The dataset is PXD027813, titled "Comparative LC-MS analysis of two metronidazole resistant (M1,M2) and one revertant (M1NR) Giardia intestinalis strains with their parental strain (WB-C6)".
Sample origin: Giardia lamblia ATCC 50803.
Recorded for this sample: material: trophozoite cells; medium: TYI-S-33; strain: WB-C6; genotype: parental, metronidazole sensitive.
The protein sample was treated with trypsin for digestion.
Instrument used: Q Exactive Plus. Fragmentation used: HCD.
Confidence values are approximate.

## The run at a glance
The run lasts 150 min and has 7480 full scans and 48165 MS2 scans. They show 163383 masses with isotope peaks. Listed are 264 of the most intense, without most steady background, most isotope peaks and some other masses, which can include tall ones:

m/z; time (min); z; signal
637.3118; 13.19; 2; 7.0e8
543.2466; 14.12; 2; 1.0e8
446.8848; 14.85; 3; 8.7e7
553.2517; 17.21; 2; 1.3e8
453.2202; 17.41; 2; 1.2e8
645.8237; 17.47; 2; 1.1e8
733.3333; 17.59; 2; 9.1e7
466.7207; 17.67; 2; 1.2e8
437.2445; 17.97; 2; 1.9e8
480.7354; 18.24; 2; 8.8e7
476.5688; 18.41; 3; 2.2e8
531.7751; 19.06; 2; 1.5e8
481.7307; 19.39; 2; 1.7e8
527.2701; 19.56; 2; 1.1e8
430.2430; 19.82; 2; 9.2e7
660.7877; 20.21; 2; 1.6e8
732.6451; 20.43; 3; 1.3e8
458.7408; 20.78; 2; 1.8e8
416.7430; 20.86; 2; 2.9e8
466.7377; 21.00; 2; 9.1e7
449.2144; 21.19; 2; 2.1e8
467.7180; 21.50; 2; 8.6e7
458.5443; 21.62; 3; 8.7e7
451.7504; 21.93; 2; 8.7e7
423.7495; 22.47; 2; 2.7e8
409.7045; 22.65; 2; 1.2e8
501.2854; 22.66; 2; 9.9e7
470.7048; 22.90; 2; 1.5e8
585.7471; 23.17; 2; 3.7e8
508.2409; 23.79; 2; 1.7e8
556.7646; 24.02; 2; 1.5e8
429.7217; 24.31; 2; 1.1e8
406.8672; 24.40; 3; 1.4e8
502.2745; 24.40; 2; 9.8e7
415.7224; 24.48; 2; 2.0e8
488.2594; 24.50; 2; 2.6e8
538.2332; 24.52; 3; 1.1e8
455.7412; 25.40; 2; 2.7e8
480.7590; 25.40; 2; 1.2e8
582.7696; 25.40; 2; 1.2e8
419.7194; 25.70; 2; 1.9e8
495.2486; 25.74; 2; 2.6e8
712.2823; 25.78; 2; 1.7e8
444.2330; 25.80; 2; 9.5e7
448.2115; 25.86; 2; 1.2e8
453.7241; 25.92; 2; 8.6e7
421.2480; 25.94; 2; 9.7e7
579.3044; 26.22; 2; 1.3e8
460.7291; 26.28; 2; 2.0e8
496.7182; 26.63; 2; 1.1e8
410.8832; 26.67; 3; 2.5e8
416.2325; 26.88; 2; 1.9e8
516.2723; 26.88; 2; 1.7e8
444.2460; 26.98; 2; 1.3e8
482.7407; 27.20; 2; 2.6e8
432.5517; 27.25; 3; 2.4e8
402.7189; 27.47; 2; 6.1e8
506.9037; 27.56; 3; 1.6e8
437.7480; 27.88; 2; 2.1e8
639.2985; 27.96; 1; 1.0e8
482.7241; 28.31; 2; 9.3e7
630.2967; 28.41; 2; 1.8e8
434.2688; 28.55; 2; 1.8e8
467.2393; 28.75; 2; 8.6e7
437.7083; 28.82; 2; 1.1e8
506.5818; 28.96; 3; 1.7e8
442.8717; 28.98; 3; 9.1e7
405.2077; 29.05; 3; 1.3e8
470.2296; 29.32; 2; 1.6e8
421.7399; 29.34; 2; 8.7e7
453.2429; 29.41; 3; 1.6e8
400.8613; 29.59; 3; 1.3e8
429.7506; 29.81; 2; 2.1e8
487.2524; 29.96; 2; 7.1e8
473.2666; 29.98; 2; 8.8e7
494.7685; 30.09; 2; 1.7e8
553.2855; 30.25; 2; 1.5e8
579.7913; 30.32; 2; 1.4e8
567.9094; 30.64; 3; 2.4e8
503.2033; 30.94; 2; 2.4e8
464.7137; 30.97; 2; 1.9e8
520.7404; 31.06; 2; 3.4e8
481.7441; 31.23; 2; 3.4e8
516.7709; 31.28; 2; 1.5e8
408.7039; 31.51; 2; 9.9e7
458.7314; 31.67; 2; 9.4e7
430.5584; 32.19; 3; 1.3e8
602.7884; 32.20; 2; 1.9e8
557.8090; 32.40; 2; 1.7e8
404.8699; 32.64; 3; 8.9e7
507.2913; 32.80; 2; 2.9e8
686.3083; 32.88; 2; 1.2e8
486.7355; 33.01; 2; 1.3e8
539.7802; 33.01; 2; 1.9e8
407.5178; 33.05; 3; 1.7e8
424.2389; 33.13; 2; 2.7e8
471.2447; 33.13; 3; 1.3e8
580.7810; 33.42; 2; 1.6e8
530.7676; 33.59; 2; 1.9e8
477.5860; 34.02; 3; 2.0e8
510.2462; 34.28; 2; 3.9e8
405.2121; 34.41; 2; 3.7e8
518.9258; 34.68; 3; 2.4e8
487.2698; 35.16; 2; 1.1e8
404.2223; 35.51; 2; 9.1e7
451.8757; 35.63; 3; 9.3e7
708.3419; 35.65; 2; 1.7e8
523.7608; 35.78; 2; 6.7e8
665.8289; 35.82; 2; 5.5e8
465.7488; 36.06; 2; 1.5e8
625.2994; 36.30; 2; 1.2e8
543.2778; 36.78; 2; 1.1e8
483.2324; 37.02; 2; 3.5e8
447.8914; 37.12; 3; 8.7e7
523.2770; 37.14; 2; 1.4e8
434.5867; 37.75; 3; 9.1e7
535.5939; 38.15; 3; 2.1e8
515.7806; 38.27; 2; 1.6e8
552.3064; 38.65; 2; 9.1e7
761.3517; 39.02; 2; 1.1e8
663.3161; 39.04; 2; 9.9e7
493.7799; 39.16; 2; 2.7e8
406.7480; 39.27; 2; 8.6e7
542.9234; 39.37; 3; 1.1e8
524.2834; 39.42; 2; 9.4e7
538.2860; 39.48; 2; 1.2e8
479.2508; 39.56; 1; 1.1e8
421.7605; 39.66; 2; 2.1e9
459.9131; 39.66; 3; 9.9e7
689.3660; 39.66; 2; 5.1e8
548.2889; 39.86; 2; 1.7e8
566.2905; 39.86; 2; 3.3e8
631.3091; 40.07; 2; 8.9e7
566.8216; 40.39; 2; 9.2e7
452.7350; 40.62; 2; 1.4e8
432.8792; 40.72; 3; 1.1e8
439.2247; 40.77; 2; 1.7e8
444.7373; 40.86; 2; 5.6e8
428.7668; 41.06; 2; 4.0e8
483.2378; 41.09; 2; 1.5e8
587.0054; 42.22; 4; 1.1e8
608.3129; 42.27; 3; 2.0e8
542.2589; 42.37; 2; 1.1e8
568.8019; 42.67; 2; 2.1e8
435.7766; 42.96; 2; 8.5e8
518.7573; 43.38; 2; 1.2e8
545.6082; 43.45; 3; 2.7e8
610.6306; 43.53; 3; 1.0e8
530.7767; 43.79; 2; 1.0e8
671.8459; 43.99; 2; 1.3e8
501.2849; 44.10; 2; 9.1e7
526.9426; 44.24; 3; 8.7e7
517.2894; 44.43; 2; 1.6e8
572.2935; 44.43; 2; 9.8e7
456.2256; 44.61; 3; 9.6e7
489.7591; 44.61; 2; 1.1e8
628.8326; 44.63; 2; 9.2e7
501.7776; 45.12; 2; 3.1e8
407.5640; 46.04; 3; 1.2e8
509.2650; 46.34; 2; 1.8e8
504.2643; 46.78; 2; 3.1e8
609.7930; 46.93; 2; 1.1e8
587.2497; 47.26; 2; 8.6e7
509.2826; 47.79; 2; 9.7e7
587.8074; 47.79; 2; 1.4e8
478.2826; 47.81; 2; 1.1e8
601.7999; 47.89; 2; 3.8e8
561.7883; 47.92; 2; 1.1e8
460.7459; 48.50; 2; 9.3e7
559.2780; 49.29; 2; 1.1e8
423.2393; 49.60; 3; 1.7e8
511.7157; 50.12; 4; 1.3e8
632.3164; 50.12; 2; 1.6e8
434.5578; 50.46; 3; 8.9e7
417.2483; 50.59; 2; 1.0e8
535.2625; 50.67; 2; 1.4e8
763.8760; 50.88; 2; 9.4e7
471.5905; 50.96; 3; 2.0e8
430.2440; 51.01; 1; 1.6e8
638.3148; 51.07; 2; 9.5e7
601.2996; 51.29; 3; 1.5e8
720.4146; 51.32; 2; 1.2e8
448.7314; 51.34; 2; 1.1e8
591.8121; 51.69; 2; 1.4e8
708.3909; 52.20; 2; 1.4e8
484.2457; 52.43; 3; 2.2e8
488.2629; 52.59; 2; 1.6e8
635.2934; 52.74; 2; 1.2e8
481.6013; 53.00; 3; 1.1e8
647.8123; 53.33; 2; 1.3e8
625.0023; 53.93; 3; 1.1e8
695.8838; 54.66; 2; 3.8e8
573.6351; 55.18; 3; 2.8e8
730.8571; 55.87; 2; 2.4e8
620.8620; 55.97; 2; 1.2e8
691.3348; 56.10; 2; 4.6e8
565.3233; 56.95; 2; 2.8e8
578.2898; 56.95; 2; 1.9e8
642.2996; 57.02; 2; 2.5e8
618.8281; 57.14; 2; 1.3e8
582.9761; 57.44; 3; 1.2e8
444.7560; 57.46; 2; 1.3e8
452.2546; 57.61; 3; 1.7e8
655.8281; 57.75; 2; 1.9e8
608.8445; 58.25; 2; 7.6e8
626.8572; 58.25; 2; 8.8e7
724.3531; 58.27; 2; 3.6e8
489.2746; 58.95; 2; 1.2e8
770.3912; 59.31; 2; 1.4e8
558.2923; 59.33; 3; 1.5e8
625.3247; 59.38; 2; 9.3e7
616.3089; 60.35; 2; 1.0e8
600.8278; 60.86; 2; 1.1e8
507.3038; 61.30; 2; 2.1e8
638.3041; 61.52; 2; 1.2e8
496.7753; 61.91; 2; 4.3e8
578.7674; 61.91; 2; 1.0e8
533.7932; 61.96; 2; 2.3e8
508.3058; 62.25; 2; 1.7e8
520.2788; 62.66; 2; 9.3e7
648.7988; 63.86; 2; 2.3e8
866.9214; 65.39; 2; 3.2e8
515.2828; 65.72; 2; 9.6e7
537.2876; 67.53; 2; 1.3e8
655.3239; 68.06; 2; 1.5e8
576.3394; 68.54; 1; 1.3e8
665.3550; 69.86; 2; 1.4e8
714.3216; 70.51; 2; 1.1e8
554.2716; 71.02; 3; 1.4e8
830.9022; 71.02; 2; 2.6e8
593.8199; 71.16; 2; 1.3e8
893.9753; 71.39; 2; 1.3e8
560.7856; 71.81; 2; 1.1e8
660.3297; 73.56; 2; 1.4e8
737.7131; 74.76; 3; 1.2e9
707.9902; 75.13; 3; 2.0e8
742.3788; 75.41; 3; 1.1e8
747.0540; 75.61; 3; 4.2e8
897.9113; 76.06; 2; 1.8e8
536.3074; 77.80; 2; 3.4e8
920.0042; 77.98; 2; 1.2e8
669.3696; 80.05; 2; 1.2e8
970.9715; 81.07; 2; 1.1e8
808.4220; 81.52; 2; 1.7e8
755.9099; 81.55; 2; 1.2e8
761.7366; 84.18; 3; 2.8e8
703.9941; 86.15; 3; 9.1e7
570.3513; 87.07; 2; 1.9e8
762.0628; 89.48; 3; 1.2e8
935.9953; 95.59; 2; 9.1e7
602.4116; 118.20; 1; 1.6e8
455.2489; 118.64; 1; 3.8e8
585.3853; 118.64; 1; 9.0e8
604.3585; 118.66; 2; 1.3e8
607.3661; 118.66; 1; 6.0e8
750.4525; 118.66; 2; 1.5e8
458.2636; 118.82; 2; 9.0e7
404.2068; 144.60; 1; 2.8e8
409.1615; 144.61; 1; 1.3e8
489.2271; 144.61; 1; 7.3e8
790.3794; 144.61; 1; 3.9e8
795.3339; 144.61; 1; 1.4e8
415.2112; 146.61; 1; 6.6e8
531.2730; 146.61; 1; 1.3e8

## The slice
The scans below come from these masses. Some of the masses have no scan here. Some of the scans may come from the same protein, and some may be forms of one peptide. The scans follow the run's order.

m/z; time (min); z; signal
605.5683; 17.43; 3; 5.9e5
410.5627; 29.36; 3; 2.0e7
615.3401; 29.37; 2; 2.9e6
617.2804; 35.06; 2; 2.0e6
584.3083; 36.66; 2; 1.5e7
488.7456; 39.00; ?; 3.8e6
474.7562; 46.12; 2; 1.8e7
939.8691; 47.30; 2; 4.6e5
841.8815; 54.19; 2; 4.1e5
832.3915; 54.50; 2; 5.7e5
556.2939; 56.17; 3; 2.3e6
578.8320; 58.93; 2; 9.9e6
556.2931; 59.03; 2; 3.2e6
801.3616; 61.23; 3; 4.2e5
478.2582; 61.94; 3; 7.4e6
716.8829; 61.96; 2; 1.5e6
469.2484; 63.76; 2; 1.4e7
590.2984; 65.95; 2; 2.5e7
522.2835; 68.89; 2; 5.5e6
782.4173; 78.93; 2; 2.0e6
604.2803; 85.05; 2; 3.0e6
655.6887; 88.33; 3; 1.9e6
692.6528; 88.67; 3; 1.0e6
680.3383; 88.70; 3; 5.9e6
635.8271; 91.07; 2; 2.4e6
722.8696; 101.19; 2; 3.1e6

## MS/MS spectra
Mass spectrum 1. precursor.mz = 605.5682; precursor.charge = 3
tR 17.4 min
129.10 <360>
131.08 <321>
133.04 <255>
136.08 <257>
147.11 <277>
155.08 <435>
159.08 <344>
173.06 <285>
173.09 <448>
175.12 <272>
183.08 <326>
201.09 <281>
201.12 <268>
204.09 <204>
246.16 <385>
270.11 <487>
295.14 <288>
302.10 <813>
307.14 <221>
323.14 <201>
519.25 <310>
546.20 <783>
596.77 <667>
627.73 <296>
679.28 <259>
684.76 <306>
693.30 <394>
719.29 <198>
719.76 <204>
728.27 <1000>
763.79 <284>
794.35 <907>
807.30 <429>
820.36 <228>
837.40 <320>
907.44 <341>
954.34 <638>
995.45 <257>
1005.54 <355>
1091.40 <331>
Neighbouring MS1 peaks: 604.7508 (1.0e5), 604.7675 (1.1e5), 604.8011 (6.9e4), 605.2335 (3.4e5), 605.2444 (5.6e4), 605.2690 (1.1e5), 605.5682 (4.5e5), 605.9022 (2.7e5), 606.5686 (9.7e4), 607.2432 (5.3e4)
Assignments: y(1)+ +R at 175.12 | y(2)+ +A at 246.16 | y(5)+ +GSE at 519.25 | y(6)+ +C(cam) at 679.28 | y(8)+ +C(cam)D at 954.34 | y(9)+ +H at 1091.40 | y(9)++ at 546.20 | y(10)++ +Y at 627.73 | y(11)++ +N at 684.76 | y(12)++ +S at 728.27 | y(13)++ +A at 763.79 | y(14)++ +S at 807.30 | b(2)+ +EA at 201.09 | y(12)-NH3++ at 719.76 | b(2)-H2O+ at 183.08 | b(3)-H2O+ at 270.11 | a(2)+ at 173.09 | AS-CO internal at 131.08 | AS internal at 159.08 | immonium C(cam) at 133.04 | immonium Y at 136.08
Potential peptides:
#1 EASASNYHC(cam)DC(cam)GSEAR selected as M+1 [0.99]

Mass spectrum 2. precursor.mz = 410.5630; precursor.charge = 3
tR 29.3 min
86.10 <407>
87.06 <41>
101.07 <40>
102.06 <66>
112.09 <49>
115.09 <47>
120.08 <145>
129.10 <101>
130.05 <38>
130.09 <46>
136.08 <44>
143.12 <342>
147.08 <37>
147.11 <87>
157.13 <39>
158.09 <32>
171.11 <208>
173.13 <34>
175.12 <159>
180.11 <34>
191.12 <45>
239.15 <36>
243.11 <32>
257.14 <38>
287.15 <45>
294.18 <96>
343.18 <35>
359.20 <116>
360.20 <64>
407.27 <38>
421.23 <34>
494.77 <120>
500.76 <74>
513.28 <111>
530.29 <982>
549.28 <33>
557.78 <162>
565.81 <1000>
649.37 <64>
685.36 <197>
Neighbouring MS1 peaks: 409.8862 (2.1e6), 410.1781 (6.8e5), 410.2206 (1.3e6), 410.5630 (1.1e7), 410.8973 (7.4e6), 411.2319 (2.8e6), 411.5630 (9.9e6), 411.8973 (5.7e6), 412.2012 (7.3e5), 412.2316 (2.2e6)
Assignments: y(1)+ +R at 175.12 | y(3)+ +NA at 360.20 | y(6)+ +PVE at 685.36 | y(6)++ at 343.18 | y(7)++ +R at 421.23 | y(8)++ +F at 494.77 | y(9)++ +A at 530.29 | y(10)++ +A at 565.81 | b(2)+ +VA at 171.11 | y(1)-NH3+ at 158.09 | a(2)+ at 143.12 | immonium N at 87.06 | immonium E at 102.06 | immonium R-NH3 at 112.09 | immonium F at 120.08
Potential peptides:
#1 VAAFRPVENAR [0.99]

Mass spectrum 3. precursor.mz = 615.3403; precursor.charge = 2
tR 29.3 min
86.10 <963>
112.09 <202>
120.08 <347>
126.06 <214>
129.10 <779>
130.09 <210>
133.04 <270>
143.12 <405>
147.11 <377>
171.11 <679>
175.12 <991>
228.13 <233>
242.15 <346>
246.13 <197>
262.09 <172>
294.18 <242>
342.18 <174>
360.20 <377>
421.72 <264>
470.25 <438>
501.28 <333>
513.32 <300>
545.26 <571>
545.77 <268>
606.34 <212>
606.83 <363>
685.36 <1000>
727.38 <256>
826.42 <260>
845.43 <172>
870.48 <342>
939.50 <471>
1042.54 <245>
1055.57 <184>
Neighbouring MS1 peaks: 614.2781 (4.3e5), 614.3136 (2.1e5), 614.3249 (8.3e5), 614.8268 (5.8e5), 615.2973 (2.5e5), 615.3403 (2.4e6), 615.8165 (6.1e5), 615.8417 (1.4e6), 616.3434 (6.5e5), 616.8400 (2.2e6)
The same neutral mass as scan 2, in a different charge state and at about the same time. Recurring here: scan 2's b(2)+, y(1)+, y(3)+ and y(6)+.
Assignments: y(1)+ +R at 175.12 | y(3)+ +NA at 360.20 | y(6)+ +PVE at 685.36 | b(2)+ +VA at 171.11 | b(3)+ +A at 242.15 | b(8)+ at 870.48 | b(10)+ +NA at 1055.57 | y(9)-NH3+ at 1042.54 | a(2)+ at 143.12 | prec-H2O++ at 606.34 | immonium R-NH3 at 112.09 | immonium F at 120.08
Potential peptides:
#1 VAAFRPVENAR [0.95]

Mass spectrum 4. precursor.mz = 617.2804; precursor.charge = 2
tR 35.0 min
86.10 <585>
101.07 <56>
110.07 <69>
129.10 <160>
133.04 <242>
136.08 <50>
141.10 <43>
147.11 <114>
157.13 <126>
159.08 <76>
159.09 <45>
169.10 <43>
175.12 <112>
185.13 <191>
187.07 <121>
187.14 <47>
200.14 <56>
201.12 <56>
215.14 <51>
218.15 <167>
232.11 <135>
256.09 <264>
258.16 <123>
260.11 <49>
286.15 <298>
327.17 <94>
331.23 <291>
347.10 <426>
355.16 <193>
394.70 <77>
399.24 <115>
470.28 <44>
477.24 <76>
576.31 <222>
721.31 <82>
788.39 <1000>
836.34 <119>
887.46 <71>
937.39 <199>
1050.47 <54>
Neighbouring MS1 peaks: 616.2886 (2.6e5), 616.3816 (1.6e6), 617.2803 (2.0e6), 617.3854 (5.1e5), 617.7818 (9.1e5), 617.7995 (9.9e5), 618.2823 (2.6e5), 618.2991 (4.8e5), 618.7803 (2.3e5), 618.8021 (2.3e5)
Assignments: y(1)+ +R at 175.12 | y(5)+ at 477.24 | y(6)+ +V at 576.31 | y(8)+ +PD at 788.39 | y(8)++ at 394.70 | y(9)+ +V at 887.46 | b(2)+ +GE at 187.07 | b(3)+ +C(cam) at 347.10 | a(2)+ at 159.08 | immonium C(cam) at 133.04
Potential peptides:
#1 GEC(cam)VPDVGSTGR [0.99]

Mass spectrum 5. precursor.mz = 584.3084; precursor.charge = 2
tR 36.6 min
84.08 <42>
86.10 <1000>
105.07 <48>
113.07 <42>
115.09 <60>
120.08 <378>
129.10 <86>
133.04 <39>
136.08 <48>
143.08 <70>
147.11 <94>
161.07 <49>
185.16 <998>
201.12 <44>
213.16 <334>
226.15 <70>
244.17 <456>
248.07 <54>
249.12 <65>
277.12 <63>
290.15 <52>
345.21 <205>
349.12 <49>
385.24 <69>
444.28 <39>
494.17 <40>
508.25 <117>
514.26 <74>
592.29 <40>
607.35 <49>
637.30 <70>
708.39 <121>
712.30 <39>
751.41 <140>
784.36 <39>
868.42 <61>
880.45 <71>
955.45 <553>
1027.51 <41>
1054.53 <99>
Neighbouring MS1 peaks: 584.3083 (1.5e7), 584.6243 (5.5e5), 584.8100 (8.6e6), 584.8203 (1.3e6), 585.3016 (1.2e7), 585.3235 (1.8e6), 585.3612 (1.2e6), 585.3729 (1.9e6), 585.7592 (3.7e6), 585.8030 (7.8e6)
Assignments: y(1)+ +K at 147.11 | y(2)+ +P at 244.17 | y(3)+ +T at 345.21 | y(4)+ +V at 444.28 | y(5)+ +Y at 607.35 | y(6)+ +T at 708.39 | y(7)+ +C(cam) at 868.42 | y(8)+ +S at 955.45 | y(9)+ +V at 1054.53 | b(2)+ +IV at 213.16 | y(1)-H2O+ at 129.10 | y(2)-H2O+ at 226.15 | a(2)+ at 185.16 | VT internal at 201.12 | SC(cam) internal at 248.07 | SC(cam)T internal at 349.12 | immonium K-NH3 at 84.08 | immonium L/I at 86.10 | immonium C(cam) at 133.04 | immonium Y at 136.08
Potential peptides:
#1 IVSC(cam)TYVTPK [0.98]

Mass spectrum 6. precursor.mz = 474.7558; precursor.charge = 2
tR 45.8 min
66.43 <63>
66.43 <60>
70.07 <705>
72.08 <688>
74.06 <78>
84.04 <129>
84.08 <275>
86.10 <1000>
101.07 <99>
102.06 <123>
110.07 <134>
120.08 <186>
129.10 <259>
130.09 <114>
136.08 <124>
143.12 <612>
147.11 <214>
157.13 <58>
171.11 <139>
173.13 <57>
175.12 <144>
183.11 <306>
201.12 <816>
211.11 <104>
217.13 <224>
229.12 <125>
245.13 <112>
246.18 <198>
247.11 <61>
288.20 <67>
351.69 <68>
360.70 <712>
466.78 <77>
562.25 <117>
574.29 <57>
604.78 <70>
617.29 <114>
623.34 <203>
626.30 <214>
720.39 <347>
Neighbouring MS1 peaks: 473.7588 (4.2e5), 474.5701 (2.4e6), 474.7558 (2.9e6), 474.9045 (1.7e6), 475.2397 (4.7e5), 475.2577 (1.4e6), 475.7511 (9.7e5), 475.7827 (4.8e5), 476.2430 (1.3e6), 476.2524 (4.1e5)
Assignments: y(1)+ +K at 147.11 | y(2)+ +V at 246.18 | y(5)+ +FTE at 623.34 | y(6)+ +P at 720.39 | y(6)++ at 360.70 | b(2)+ +EV at 229.12 | b(5)+ +PFT at 574.29 | y(1)-H2O+ at 129.10 | y(1)-NH3+ at 130.09 | y(6)-H2O++ at 351.69 | b(2)-H2O+ at 211.11 | a(1)+ at 102.06 | a(2)+ at 201.12 | PF-CO internal at 217.13 | PF internal at 245.13 | immonium P at 70.07 | immonium V at 72.08 | immonium T at 74.06 | immonium E-H2O at 84.04 | immonium K-NH3 at 84.08 | immonium F at 120.08
Potential peptides:
#1 EVPFTEVK [0.98]

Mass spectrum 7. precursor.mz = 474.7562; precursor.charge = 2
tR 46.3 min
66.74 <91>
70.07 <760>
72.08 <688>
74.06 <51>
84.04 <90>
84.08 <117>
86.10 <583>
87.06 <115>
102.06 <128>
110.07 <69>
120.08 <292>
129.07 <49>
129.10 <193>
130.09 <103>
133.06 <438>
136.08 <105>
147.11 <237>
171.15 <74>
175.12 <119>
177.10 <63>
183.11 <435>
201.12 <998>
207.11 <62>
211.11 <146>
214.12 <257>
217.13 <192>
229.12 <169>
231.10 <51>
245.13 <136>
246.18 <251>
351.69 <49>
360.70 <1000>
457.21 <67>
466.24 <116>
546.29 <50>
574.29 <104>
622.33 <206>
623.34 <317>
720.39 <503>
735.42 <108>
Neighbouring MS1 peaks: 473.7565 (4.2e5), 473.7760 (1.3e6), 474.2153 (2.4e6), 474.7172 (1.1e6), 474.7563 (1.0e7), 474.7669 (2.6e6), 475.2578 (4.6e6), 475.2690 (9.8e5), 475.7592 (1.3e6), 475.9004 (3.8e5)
The same precursor as scan 6. Recurring here: scan 6's b(2)+, b(5)+, y(1)+, y(2)+, y(5)+, y(6)+ and y(6)++.
Assignments: y(1)+ +K at 147.11 | y(2)+ +V at 246.18 | y(5)+ +FTE at 623.34 | y(6)+ +P at 720.39 | y(6)++ at 360.70 | b(2)+ +EV at 229.12 | b(5)+ +PFT at 574.29 | y(1)-H2O+ at 129.10 | y(1)-NH3+ at 130.09 | y(6)-H2O++ at 351.69 | b(2)-H2O+ at 211.11 | a(1)+ at 102.06 | a(2)+ at 201.12 | a(5)+ at 546.29 | prec-NH3++ at 466.24 | PF-CO internal at 217.13 | TE internal at 231.10 | PF internal at 245.13 | immonium P at 70.07 | immonium V at 72.08 | immonium T at 74.06 | immonium E-H2O at 84.04 | immonium K-NH3 at 84.08 | immonium F at 120.08
Potential peptides:
#1 EVPFTEVK [0.99]

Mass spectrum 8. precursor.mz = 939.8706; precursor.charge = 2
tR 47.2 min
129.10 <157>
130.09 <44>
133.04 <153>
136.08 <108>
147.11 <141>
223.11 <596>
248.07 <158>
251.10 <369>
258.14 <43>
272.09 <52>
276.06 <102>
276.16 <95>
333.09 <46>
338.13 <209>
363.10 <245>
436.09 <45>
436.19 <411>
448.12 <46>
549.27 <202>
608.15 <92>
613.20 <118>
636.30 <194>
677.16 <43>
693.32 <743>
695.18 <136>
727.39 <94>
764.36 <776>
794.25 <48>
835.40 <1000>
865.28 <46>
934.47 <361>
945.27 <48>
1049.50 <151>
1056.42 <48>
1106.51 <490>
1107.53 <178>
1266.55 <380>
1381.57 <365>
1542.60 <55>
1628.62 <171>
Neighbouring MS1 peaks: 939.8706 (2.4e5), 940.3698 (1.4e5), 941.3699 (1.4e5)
Assignments: y(1)+ +K at 147.11 | y(2)+ +E at 276.16 | y(3)+ +C(cam) at 436.19 | y(4)+ +L at 549.27 | y(5)+ +S at 636.30 | y(6)+ +G at 693.32 | y(7)+ +A at 764.36 | y(8)+ +A at 835.40 | y(9)+ +V at 934.47 | y(10)+ +D at 1049.50 | y(11)+ +G at 1106.51 | y(12)+ +C(cam) at 1266.55 | y(13)+ +D at 1381.57 | y(15)+ +SC(cam) at 1628.62 | b(2)+ +SY at 251.10 | b(3)+ +S at 338.13 | b(5)+ +C(cam)D at 613.20 | b(8)+ +C(cam)GD at 945.27 | y(1)-H2O+ at 129.10 | y(1)-NH3+ at 130.09 | y(2)-H2O+ at 258.14 | a(2)+ at 223.11 | SC(cam) internal at 248.07 | C(cam)D internal at 276.06 | DC(cam)G internal at 333.09 | SC(cam)D internal at 363.10 | C(cam)DC(cam) internal at 436.09 | DC(cam)GD internal at 448.12 | immonium C(cam) at 133.04 | immonium Y at 136.08
Potential peptides:
#1 SYSC(cam)DC(cam)GDVAAGSLC(cam)EK [0.99]

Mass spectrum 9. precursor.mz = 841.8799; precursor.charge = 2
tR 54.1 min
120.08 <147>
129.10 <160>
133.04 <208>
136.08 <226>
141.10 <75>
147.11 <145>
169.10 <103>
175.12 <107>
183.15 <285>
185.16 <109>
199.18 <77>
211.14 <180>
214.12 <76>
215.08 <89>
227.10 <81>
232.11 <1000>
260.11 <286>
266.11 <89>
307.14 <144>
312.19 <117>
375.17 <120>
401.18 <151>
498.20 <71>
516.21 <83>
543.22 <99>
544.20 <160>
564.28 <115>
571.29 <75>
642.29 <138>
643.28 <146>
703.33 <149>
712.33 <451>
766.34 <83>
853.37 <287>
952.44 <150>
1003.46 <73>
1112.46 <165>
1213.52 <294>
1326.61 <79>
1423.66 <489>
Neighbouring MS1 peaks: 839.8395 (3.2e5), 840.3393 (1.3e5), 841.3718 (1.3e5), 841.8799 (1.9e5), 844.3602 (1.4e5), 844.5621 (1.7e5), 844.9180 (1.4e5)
Assignments: y(1)+ +K at 147.11 | y(2)+ +C(cam) at 307.14 | y(5)+ +GSI at 564.28 | y(7)+ +SD at 766.34 | y(8)+ +S at 853.37 | y(9)+ +V at 952.44 | y(10)+ +C(cam) at 1112.46 | y(11)+ +T at 1213.52 | y(12)+ +L at 1326.61 | y(13)+ +P at 1423.66 | y(13)++ at 712.33 | b(2)+ +C(cam)V at 260.11 | b(5)+ +PLT at 571.29 | y(1)-H2O+ at 129.10 | y(13)-H2O++ at 703.33 | a(1)+ at 133.04 | a(2)+ at 232.11 | PL-CO internal at 183.15 | PL internal at 211.14 | PLT internal at 312.19 | LTC(cam) internal at 375.17
Potential peptides:
#1 C(cam)VPLTC(cam)VSSDGSIC(cam)K [0.99]

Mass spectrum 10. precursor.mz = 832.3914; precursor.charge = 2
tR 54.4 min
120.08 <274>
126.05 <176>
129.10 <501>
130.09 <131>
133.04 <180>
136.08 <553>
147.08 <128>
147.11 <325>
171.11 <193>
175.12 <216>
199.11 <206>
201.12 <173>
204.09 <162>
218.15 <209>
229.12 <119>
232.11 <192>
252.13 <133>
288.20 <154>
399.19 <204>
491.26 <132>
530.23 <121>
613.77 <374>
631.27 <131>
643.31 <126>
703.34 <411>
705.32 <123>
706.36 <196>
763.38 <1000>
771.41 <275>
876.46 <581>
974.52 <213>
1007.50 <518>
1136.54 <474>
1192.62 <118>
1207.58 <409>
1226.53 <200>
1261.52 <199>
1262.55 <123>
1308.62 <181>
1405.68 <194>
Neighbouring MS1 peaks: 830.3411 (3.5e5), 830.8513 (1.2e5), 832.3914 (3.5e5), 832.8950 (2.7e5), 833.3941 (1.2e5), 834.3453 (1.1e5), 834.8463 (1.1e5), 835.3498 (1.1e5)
Assignments: y(1)+ +K at 147.11 | y(2)+ +A at 218.15 | y(4)+ +C(cam)I at 491.26 | y(6)+ +SQ at 706.36 | y(7)+ +G at 763.38 | y(8)+ +I at 876.46 | y(9)+ +M at 1007.50 | y(10)+ +E at 1136.54 | y(11)+ +A at 1207.58 | y(12)+ +T at 1308.62 | y(13)+ +P at 1405.68 | y(13)++ at 703.34 | y(1)-H2O+ at 129.10 | y(1)-NH3+ at 130.09 | y(2)-NH3+ at 201.12 | IG internal at 171.11 | PT internal at 199.11 | PTAE internal at 399.19 | PTAEMI internal at 643.31 | immonium C(cam) at 133.04
Potential peptides:
#1 GSNPTAEMIGSQC(cam)IAK [0.99]

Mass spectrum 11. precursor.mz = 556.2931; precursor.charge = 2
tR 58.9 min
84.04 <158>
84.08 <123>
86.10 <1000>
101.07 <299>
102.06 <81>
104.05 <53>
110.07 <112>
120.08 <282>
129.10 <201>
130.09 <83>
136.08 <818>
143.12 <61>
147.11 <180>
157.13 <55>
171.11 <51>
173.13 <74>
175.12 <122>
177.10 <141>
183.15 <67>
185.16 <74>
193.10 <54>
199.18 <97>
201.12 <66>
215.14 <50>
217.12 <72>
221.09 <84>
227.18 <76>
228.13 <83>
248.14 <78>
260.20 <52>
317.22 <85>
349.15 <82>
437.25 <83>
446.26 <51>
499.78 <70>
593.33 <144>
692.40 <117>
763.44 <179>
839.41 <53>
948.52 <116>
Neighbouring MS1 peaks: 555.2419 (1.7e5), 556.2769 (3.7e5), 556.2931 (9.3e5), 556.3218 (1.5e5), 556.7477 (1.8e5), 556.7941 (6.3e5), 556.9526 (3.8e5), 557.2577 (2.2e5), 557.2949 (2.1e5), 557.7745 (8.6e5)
Assignments: y(1)+ +K at 147.11 | y(2)+ +L at 260.20 | y(3)+ +G at 317.22 | y(4)+ +E at 446.26 | y(5)+ +F at 593.33 | y(6)+ +V at 692.40 | y(7)+ +A at 763.44 | y(9)+ +GQ at 948.52 | b(2)+ +YG at 221.09 | b(3)+ +Q at 349.15 | y(1)-H2O+ at 129.10 | y(1)-NH3+ at 130.09 | y(8)-H2O++ at 437.25 | a(2)+ at 193.10 | AV-CO internal at 143.12 | AV internal at 171.11 | immonium E-H2O at 84.04 | immonium K-NH3 at 84.08 | immonium L/I at 86.10 | immonium Q at 101.07 | immonium E at 102.06 | immonium F at 120.08 | immonium Y at 136.08
Potential peptides:
#1 YGQAVFEGLK [0.99]

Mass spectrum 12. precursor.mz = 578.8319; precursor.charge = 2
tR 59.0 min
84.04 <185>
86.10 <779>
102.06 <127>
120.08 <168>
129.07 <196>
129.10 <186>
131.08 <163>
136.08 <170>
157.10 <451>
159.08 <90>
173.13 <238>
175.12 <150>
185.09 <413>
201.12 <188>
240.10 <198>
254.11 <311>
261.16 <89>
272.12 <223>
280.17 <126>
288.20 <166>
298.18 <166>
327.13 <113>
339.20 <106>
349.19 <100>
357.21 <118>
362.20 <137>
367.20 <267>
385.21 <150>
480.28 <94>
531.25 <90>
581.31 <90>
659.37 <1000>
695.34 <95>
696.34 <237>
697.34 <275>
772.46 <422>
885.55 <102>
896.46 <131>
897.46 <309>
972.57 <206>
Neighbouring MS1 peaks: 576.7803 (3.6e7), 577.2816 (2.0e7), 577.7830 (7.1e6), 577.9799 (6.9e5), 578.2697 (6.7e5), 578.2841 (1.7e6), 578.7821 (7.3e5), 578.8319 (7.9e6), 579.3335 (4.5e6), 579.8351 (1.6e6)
Assignments: y(2)+ +NK at 261.16 | y(3)+ +T at 362.20 | y(6)+ +PSI at 659.37 | y(7)+ +L at 772.46 | y(8)+ +I at 885.55 | y(9)+ +S at 972.57 | b(2)+ +SP at 185.09 | b(3)+ +S at 272.12 | b(4)+ +I at 385.21 | y(1)-H2O+ at 129.10 | b(3)-H2O+ at 254.11 | b(4)-H2O+ at 367.20 | b(5)-H2O+ at 480.28 | a(2)+ at 157.10 | a(4)+ at 357.21 | SI-CO internal at 173.13 | SI internal at 201.12 | PSI-H2O internal at 280.17 | PSI internal at 298.18 | immonium L/I at 86.10
Potential peptides:
#1 SPSILPSITNK [0.99]

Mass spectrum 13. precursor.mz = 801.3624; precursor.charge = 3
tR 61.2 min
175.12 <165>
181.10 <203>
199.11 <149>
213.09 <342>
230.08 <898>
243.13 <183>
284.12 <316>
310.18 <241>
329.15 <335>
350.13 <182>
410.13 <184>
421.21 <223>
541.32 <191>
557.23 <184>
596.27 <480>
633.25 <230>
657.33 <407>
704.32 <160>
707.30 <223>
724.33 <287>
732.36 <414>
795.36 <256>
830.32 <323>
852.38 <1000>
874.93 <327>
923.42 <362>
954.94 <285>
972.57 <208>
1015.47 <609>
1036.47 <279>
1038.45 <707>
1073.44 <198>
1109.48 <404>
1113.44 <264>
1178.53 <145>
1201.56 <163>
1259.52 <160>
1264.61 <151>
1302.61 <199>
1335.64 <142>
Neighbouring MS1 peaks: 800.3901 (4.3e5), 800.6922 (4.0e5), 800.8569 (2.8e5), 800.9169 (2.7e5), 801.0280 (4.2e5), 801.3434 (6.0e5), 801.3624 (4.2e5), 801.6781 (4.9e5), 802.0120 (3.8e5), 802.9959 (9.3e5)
Assignments: y(1)+ +R at 175.12 | y(5)+ at 657.33 | y(10)+ at 1264.61 | y(11)+ +A at 1335.64 | y(16)++ at 874.93 | y(17)++ +C(cam) at 954.94 | y(18)++ +Y at 1036.47 | b(2)+ +DN at 230.08 | b(3)+ +V at 329.15
Potential peptides:
#1 DNVYC(cam)GGDALAGC(cam)VYKPEQQR selected as M+2 [0.90]

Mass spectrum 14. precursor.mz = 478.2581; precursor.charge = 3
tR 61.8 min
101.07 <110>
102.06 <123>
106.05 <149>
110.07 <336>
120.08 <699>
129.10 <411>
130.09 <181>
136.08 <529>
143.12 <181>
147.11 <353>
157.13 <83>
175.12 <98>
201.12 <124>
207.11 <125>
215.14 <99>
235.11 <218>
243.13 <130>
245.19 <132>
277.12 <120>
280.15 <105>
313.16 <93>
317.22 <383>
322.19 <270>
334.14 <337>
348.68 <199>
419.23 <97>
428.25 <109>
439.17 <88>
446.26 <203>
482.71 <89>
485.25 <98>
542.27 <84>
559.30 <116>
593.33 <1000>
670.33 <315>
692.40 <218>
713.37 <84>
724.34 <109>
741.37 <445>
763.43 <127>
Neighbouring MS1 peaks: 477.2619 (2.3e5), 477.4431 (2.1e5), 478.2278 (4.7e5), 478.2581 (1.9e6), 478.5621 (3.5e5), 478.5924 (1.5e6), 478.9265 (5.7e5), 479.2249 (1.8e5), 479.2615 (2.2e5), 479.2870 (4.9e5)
Against scan 11, this peptide measures about 321.18 Da heavier. Recurring here: scan 11's y(1)+, y(3)+, y(4)+, y(5)+, y(6)+ and y(7)+. Moved by the same mass: scan 11's b(2)+ to 542.27 (b(5)+ here), b(3)+ to 670.33 (b(6)+ here).
Assignments: y(1)+ +K at 147.11 | y(3)+ +GL at 317.22 | y(4)+ +E at 446.26 | y(5)+ +F at 593.33 | y(6)+ +V at 692.40 | y(7)+ +A at 763.43 | b(3)+ +ALH at 322.19 | b(4)+ +Y at 485.25 | b(5)+ +G at 542.27 | b(6)+ +Q at 670.33 | b(7)+ +A at 741.37 | y(1)-H2O+ at 129.10 | y(1)-NH3+ at 130.09 | y(4)-H2O+ at 428.25 | b(7)-NH3+ at 724.34 | a(2)+ at 157.13 | a(7)+ at 713.37 | FE internal at 277.12 | FEG internal at 334.14 | immonium Q at 101.07 | immonium E at 102.06 | immonium H at 110.07 | immonium F at 120.08 | immonium Y at 136.08
Potential peptides:
#1 ALHYGQAVFEGLK [0.99]

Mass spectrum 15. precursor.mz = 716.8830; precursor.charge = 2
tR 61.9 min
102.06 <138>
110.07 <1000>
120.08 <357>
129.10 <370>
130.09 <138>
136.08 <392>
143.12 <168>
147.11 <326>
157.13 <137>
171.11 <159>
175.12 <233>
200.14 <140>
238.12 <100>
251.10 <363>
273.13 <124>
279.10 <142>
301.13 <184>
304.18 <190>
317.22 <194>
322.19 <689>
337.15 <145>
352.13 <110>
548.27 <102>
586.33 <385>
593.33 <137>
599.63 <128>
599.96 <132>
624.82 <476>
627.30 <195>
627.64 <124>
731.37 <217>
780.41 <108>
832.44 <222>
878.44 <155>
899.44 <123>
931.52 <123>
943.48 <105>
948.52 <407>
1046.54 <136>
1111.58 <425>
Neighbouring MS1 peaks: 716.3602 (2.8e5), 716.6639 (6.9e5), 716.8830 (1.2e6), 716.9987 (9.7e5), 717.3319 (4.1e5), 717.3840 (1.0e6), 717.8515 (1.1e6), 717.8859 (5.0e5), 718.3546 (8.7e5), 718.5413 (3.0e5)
The same neutral mass as scan 14, in a different charge state and at about the same time. Shared peaks include that scan's b(3)+, y(1)+, y(3)+ and y(5)+.
Assignments: y(1)+ +K at 147.11 | y(3)+ +GL at 317.22 | y(5)+ +FE at 593.33 | y(9)+ at 948.52 | y(10)+ +Y at 1111.58 | y(11)++ +H at 624.82 | b(3)+ +ALH at 322.19 | y(1)-H2O+ at 129.10 | y(1)-NH3+ at 130.09 | b(3)-H2O+ at 304.18 | a(2)+ at 157.13 | AV-CO internal at 143.12 | AV internal at 171.11 | HY-CO internal at 273.13 | HY internal at 301.13 | immonium E at 102.06 | immonium H at 110.07 | immonium F at 120.08 | immonium Y at 136.08
Potential peptides:
#1 ALHYGQAVFEGLK [0.99]

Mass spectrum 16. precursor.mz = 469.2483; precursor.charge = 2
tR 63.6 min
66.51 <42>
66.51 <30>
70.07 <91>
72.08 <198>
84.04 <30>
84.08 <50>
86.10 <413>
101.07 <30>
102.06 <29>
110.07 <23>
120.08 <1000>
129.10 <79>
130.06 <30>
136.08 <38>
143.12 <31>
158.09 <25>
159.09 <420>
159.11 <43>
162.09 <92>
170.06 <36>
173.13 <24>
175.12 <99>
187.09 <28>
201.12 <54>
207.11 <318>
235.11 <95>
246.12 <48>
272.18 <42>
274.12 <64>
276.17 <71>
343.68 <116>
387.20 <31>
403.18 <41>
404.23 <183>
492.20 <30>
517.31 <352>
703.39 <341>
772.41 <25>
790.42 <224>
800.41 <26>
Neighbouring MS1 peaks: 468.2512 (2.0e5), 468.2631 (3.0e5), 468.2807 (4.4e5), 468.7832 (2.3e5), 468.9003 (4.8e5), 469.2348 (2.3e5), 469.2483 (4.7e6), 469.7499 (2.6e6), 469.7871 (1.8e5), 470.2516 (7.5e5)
Assignments: y(1)+ +R at 175.12 | y(2)+ +T at 276.17 | y(3)+ +Q at 404.23 | y(4)+ +L at 517.31 | y(5)+ +W at 703.39 | y(6)+ +S at 790.42 | b(2)+ +FS at 235.11 | y(1)-NH3+ at 158.09 | y(3)-NH3+ at 387.20 | y(5)-NH3++ at 343.68 | y(6)-H2O+ at 772.41 | b(3)-H2O+ at 403.18 | a(2)+ at 207.11 | SW-CO internal at 246.12 | SW internal at 274.12 | immonium Q-NH3 at 84.04 | immonium L/I at 86.10 | immonium Q at 101.07 | immonium F at 120.08 | immonium W at 159.09
Potential peptides:
#1 FSWLQTR [0.99]

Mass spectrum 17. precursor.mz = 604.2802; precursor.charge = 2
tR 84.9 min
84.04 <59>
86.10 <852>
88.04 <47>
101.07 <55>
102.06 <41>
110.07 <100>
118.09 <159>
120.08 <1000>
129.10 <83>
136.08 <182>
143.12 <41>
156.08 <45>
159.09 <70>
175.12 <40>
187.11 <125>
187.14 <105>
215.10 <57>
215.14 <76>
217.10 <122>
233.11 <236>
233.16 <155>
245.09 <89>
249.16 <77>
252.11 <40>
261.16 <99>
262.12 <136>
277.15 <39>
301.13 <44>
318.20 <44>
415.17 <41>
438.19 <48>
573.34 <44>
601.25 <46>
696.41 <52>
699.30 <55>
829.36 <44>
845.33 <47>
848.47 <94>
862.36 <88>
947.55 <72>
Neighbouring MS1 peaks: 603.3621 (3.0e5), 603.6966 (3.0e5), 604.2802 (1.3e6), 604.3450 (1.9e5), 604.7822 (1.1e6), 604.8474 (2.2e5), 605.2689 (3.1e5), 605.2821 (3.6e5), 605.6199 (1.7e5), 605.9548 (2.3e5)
Assignments: y(1)+ +V at 118.09 | y(2)+ +D at 233.11 | b(2)+ +FN at 262.12 | b(5)+ +WNH at 699.30 | b(6)+ +Y at 862.36 | y(2)-H2O+ at 215.10 | b(2)-NH3+ at 245.09 | b(6)-NH3+ at 845.33 | YI-CO internal at 249.16 | NH internal at 252.11 | YI internal at 277.15 | NW internal at 301.13 | NWN internal at 415.17 | WNH internal at 438.19 | WNHY internal at 601.25 | immonium L/I at 86.10 | immonium D at 88.04 | immonium H at 110.07 | immonium F at 120.08 | immonium Y at 136.08 | immonium W at 159.09
Potential peptides:
#1 FNWNHYIDV [0.99]

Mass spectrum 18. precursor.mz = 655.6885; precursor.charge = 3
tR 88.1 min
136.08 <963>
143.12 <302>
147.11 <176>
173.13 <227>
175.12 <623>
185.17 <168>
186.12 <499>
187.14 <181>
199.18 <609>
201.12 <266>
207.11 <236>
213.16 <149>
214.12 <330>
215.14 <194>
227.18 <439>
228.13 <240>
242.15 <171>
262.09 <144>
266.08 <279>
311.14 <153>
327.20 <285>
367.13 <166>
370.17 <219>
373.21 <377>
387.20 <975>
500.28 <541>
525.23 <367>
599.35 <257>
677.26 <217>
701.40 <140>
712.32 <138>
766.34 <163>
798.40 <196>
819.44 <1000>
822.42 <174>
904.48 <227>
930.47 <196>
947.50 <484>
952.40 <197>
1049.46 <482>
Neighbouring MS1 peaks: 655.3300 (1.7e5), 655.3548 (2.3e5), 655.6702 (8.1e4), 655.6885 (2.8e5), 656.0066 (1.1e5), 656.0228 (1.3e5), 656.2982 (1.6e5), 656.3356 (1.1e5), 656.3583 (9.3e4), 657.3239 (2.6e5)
Assignments: y(1)+ +R at 175.12 | y(3)+ +PD at 387.20 | y(4)+ +I at 500.28 | y(5)+ +V at 599.35 | y(7)+ +YG at 819.44 | y(8)+ +Q at 947.50 | b(2)+ +LL at 227.18 | b(8)+ at 904.48 | y(3)-NH3+ at 370.17 | y(8)-NH3+ at 930.47 | a(2)+ at 199.18 | TV-CO internal at 173.13 | VI-CO internal at 185.17 | TV internal at 201.12 | VI internal at 213.16 | VQ internal at 228.13 | IQ internal at 242.15 | immonium Y at 136.08
Potential peptides:
#1 LLYETVQGIQYGVIPDR selected as M+1 [0.99]

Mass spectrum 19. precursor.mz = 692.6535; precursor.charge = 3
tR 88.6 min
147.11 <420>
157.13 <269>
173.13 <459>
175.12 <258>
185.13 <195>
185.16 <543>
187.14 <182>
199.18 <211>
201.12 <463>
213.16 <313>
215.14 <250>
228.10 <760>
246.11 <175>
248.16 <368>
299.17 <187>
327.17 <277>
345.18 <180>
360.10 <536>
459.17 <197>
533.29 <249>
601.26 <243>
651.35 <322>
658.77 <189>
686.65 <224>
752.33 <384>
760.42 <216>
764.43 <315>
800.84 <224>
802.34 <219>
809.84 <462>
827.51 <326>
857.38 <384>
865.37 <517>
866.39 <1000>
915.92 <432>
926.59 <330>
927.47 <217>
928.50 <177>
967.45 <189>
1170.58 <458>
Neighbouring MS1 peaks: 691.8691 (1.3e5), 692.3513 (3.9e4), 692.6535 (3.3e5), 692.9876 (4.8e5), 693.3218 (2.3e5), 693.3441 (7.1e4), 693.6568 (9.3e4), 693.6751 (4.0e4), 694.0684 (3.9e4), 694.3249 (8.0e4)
Assignments: y(1)+ +K at 147.11 | y(2)+ +T at 248.16 | y(5)+ +GEV at 533.29 | y(7)+ +QV at 760.42 | y(13)++ at 752.33 | y(14)++ +D at 809.84 | y(15)++ +I at 866.39 | y(16)++ +V at 915.92 | b(3)+ +GST at 246.11 | b(4)+ +V at 345.18 | y(14)-H2O++ at 800.84 | y(15)-H2O++ at 857.38 | b(3)-H2O+ at 228.10 | b(4)-H2O+ at 327.17 | prec-H2O+++ at 686.65 | TV-CO internal at 173.13 | VI-CO internal at 185.16 | TV internal at 201.12 | VI internal at 213.16
Potential peptides:
#1 GSTVIDFLQSDDQVGEVTK with a calcium ion in place of two protons (+37.947 Da) (unlocalised) [0.40]

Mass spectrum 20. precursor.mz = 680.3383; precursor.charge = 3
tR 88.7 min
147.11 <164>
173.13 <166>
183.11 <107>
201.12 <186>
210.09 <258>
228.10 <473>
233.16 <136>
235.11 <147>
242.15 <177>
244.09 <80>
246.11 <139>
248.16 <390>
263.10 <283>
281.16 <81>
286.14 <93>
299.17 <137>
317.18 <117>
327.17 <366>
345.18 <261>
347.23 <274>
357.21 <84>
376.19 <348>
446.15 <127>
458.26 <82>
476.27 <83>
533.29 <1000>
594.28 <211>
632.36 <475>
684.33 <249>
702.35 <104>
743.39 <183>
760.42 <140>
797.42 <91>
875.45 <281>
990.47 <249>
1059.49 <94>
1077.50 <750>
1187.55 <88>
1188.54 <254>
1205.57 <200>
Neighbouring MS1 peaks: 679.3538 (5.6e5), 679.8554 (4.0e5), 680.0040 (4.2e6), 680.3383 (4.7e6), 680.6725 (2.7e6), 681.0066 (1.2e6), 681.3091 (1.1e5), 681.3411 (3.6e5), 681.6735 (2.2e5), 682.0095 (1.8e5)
Assignments: y(1)+ +K at 147.11 | y(2)+ +T at 248.16 | y(3)+ +V at 347.23 | y(4)+ +E at 476.27 | y(5)+ +G at 533.29 | y(6)+ +V at 632.36 | y(7)+ +Q at 760.42 | y(8)+ +D at 875.45 | y(9)+ +D at 990.47 | y(10)+ +S at 1077.50 | y(11)+ +Q at 1205.57 | b(3)+ +GST at 246.11 | b(4)+ +V at 345.18 | b(5)+ +I at 458.26 | y(7)-NH3+ at 743.39 | y(10)-H2O+ at 1059.49 | y(11)-H2O+ at 1187.55 | y(11)-NH3+ at 1188.54 | y(11)-H2O++ at 594.28 | b(3)-H2O+ at 228.10 | b(4)-H2O+ at 327.17 | b(7)-H2O+ at 702.35 | a(4)+ at 317.18 | TV-CO internal at 173.13 | TV-H2O internal at 183.11 | TV internal at 201.12 | DF-CO internal at 235.11 | LQ internal at 242.15 | DQ internal at 244.09 | DF internal at 263.10 | VGE internal at 286.14 | IDF internal at 376.19 | QSDD internal at 446.15
Potential peptides:
#1 GSTVIDFLQSDDQVGEVTK selected as M+1 [0.99]

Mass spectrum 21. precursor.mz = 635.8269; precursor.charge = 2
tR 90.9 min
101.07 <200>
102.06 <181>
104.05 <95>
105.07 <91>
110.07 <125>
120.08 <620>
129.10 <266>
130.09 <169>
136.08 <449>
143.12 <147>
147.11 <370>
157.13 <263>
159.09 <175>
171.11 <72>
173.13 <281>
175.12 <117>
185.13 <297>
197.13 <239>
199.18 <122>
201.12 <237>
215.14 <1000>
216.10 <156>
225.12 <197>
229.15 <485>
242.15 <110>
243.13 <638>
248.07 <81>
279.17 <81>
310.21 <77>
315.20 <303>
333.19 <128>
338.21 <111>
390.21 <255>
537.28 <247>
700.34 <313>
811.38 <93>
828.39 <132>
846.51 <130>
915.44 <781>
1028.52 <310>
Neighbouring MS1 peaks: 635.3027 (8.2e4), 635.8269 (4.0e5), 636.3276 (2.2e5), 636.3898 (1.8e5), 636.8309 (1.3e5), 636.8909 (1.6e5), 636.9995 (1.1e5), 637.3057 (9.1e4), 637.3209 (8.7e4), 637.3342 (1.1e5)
Assignments: y(1)+ +K at 147.11 | y(2)+ +W at 333.19 | y(3)+ +G at 390.21 | y(4)+ +F at 537.28 | y(5)+ +Y at 700.34 | y(7)+ +SQ at 915.44 | y(8)+ +I at 1028.52 | b(2)+ +EL at 243.13 | y(1)-H2O+ at 129.10 | y(1)-NH3+ at 130.09 | y(6)-NH3+ at 811.38 | b(2)-H2O+ at 225.12 | b(3)-H2O+ at 338.21 | a(1)+ at 102.06 | a(2)+ at 215.14 | IS-CO internal at 173.13 | IS internal at 201.12 | SQ internal at 216.10 | immonium Q at 101.07 | immonium F at 120.08 | immonium Y at 136.08 | immonium W at 159.09
Potential peptides:
#1 ELISQYFGWK [0.99]

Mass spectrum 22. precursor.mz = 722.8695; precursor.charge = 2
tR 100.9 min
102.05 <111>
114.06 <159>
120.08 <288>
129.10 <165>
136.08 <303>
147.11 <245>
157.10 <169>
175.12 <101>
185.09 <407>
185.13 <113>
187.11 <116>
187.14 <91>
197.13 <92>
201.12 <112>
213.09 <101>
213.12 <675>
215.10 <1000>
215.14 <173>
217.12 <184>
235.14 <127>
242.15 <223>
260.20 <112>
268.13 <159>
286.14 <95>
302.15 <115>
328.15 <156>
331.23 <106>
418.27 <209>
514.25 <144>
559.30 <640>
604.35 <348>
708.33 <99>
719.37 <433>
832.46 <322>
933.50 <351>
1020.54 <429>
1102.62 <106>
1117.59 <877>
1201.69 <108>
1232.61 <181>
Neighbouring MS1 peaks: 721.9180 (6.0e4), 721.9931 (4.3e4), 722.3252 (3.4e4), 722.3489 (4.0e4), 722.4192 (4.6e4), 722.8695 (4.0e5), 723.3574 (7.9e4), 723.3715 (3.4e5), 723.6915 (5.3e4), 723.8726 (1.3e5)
Assignments: y(1)+ +K at 147.11 | y(2)+ +L at 260.20 | y(3)+ +A at 331.23 | y(4)+ +S at 418.27 | y(5)+ +W at 604.35 | y(6)+ +D at 719.37 | y(7)+ +I at 832.46 | y(8)+ +T at 933.50 | y(9)+ +S at 1020.54 | y(10)+ +P at 1117.59 | y(10)++ at 559.30 | y(11)+ +D at 1232.61 | b(1)+ +(ac)-A at 114.06 | b(2)+ +V at 213.12 | b(3)+ +D at 328.15 | y(1)-H2O+ at 129.10 | a(2)+ at 185.13 | PS-CO internal at 157.10 | PS internal at 185.09 | VD-CO internal at 187.11 | TI-CO internal at 187.14 | TI-H2O internal at 197.13 | VD internal at 215.10 | TI internal at 215.14 | PST-H2O internal at 268.13 | PST internal at 286.14 | PSTID internal at 514.25
Potential peptides:
#1 (ac)-AVDPSTIDWSALK [0.99]

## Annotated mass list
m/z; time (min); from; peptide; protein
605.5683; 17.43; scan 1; EASASNYHC(cam)DC(cam)GSEAR selected as M+1; High cysteine membrane protein EGF-like (A8B938)
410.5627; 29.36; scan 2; VAAFRPVENAR; Branched-chain amino acid aminotransferase (E2RU99)
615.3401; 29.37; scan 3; VAAFRPVENAR; Branched-chain amino acid aminotransferase (E2RU99)
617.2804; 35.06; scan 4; GEC(cam)VPDVGSTGR; High cysteine membrane protein EGF-like (A8B938)
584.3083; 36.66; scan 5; IVSC(cam)TYVTPK; Branched-chain amino acid aminotransferase (E2RU99)
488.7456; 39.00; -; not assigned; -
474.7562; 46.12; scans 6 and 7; EVPFTEVK; Branched-chain amino acid aminotransferase (E2RU99)
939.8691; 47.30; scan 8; SYSC(cam)DC(cam)GDVAAGSLC(cam)EK; High cysteine membrane protein EGF-like (A8B938)
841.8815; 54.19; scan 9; C(cam)VPLTC(cam)VSSDGSIC(cam)K; High cysteine membrane protein EGF-like (A8B938)
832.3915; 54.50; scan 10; GSNPTAEMIGSQC(cam)IAK; High cysteine membrane protein EGF-like (A8B938)
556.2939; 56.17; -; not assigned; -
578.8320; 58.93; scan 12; SPSILPSITNK; Branched-chain amino acid aminotransferase (E2RU99)
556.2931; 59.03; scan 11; YGQAVFEGLK; Branched-chain amino acid aminotransferase (E2RU99)
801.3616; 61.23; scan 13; DNVYC(cam)GGDALAGC(cam)VYKPEQQR selected as M+2; High cysteine membrane protein EGF-like (A8B938)
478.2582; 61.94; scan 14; ALHYGQAVFEGLK; Branched-chain amino acid aminotransferase (E2RU99)
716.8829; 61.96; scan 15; ALHYGQAVFEGLK; Branched-chain amino acid aminotransferase (E2RU99)
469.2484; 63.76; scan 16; FSWLQTR; Branched-chain amino acid aminotransferase (E2RU99)
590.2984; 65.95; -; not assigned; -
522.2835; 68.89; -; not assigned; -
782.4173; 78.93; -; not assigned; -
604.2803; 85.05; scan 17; FNWNHYIDV; Branched-chain amino acid aminotransferase (E2RU99)
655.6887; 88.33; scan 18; LLYETVQGIQYGVIPDR selected as M+1; Branched-chain amino acid aminotransferase (E2RU99)
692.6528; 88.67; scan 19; GSTVIDFLQSDDQVGEVTK and a calcium ion in place of two protons (+37.947 Da), position not fixed by the fragments (only a guess); Branched-chain amino acid aminotransferase (E2RU99), if the peptide is right
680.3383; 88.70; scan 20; GSTVIDFLQSDDQVGEVTK selected as M+1; Branched-chain amino acid aminotransferase (E2RU99)
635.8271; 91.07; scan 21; ELISQYFGWK; Branched-chain amino acid aminotransferase (E2RU99)
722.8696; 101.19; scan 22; (ac)-AVDPSTIDWSALK; Branched-chain amino acid aminotransferase (E2RU99)

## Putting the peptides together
- Scans 1, 4, 8, 9, 10 and 13: 6 peptides of High cysteine membrane protein EGF-like (GL50803_00114991, A8B938). These scans cover residues 201-212, 301-317, 330-344, 464-479, 629-644 and 868-888 of its 1451 residues.
- Scans 2, 3, 5, 6, 7, 11, 12, 14, 15, 16, 17, 18, 20, 21 and 22: 12 peptides of Branched-chain amino acid aminotransferase (GL50803_006184, E2RU99). These scans cover residues 2-21, 52-64, 73-83, 243-263, 267-276, 281-288 and 311-355 of its 355 residues. Scan 19 may belong here too.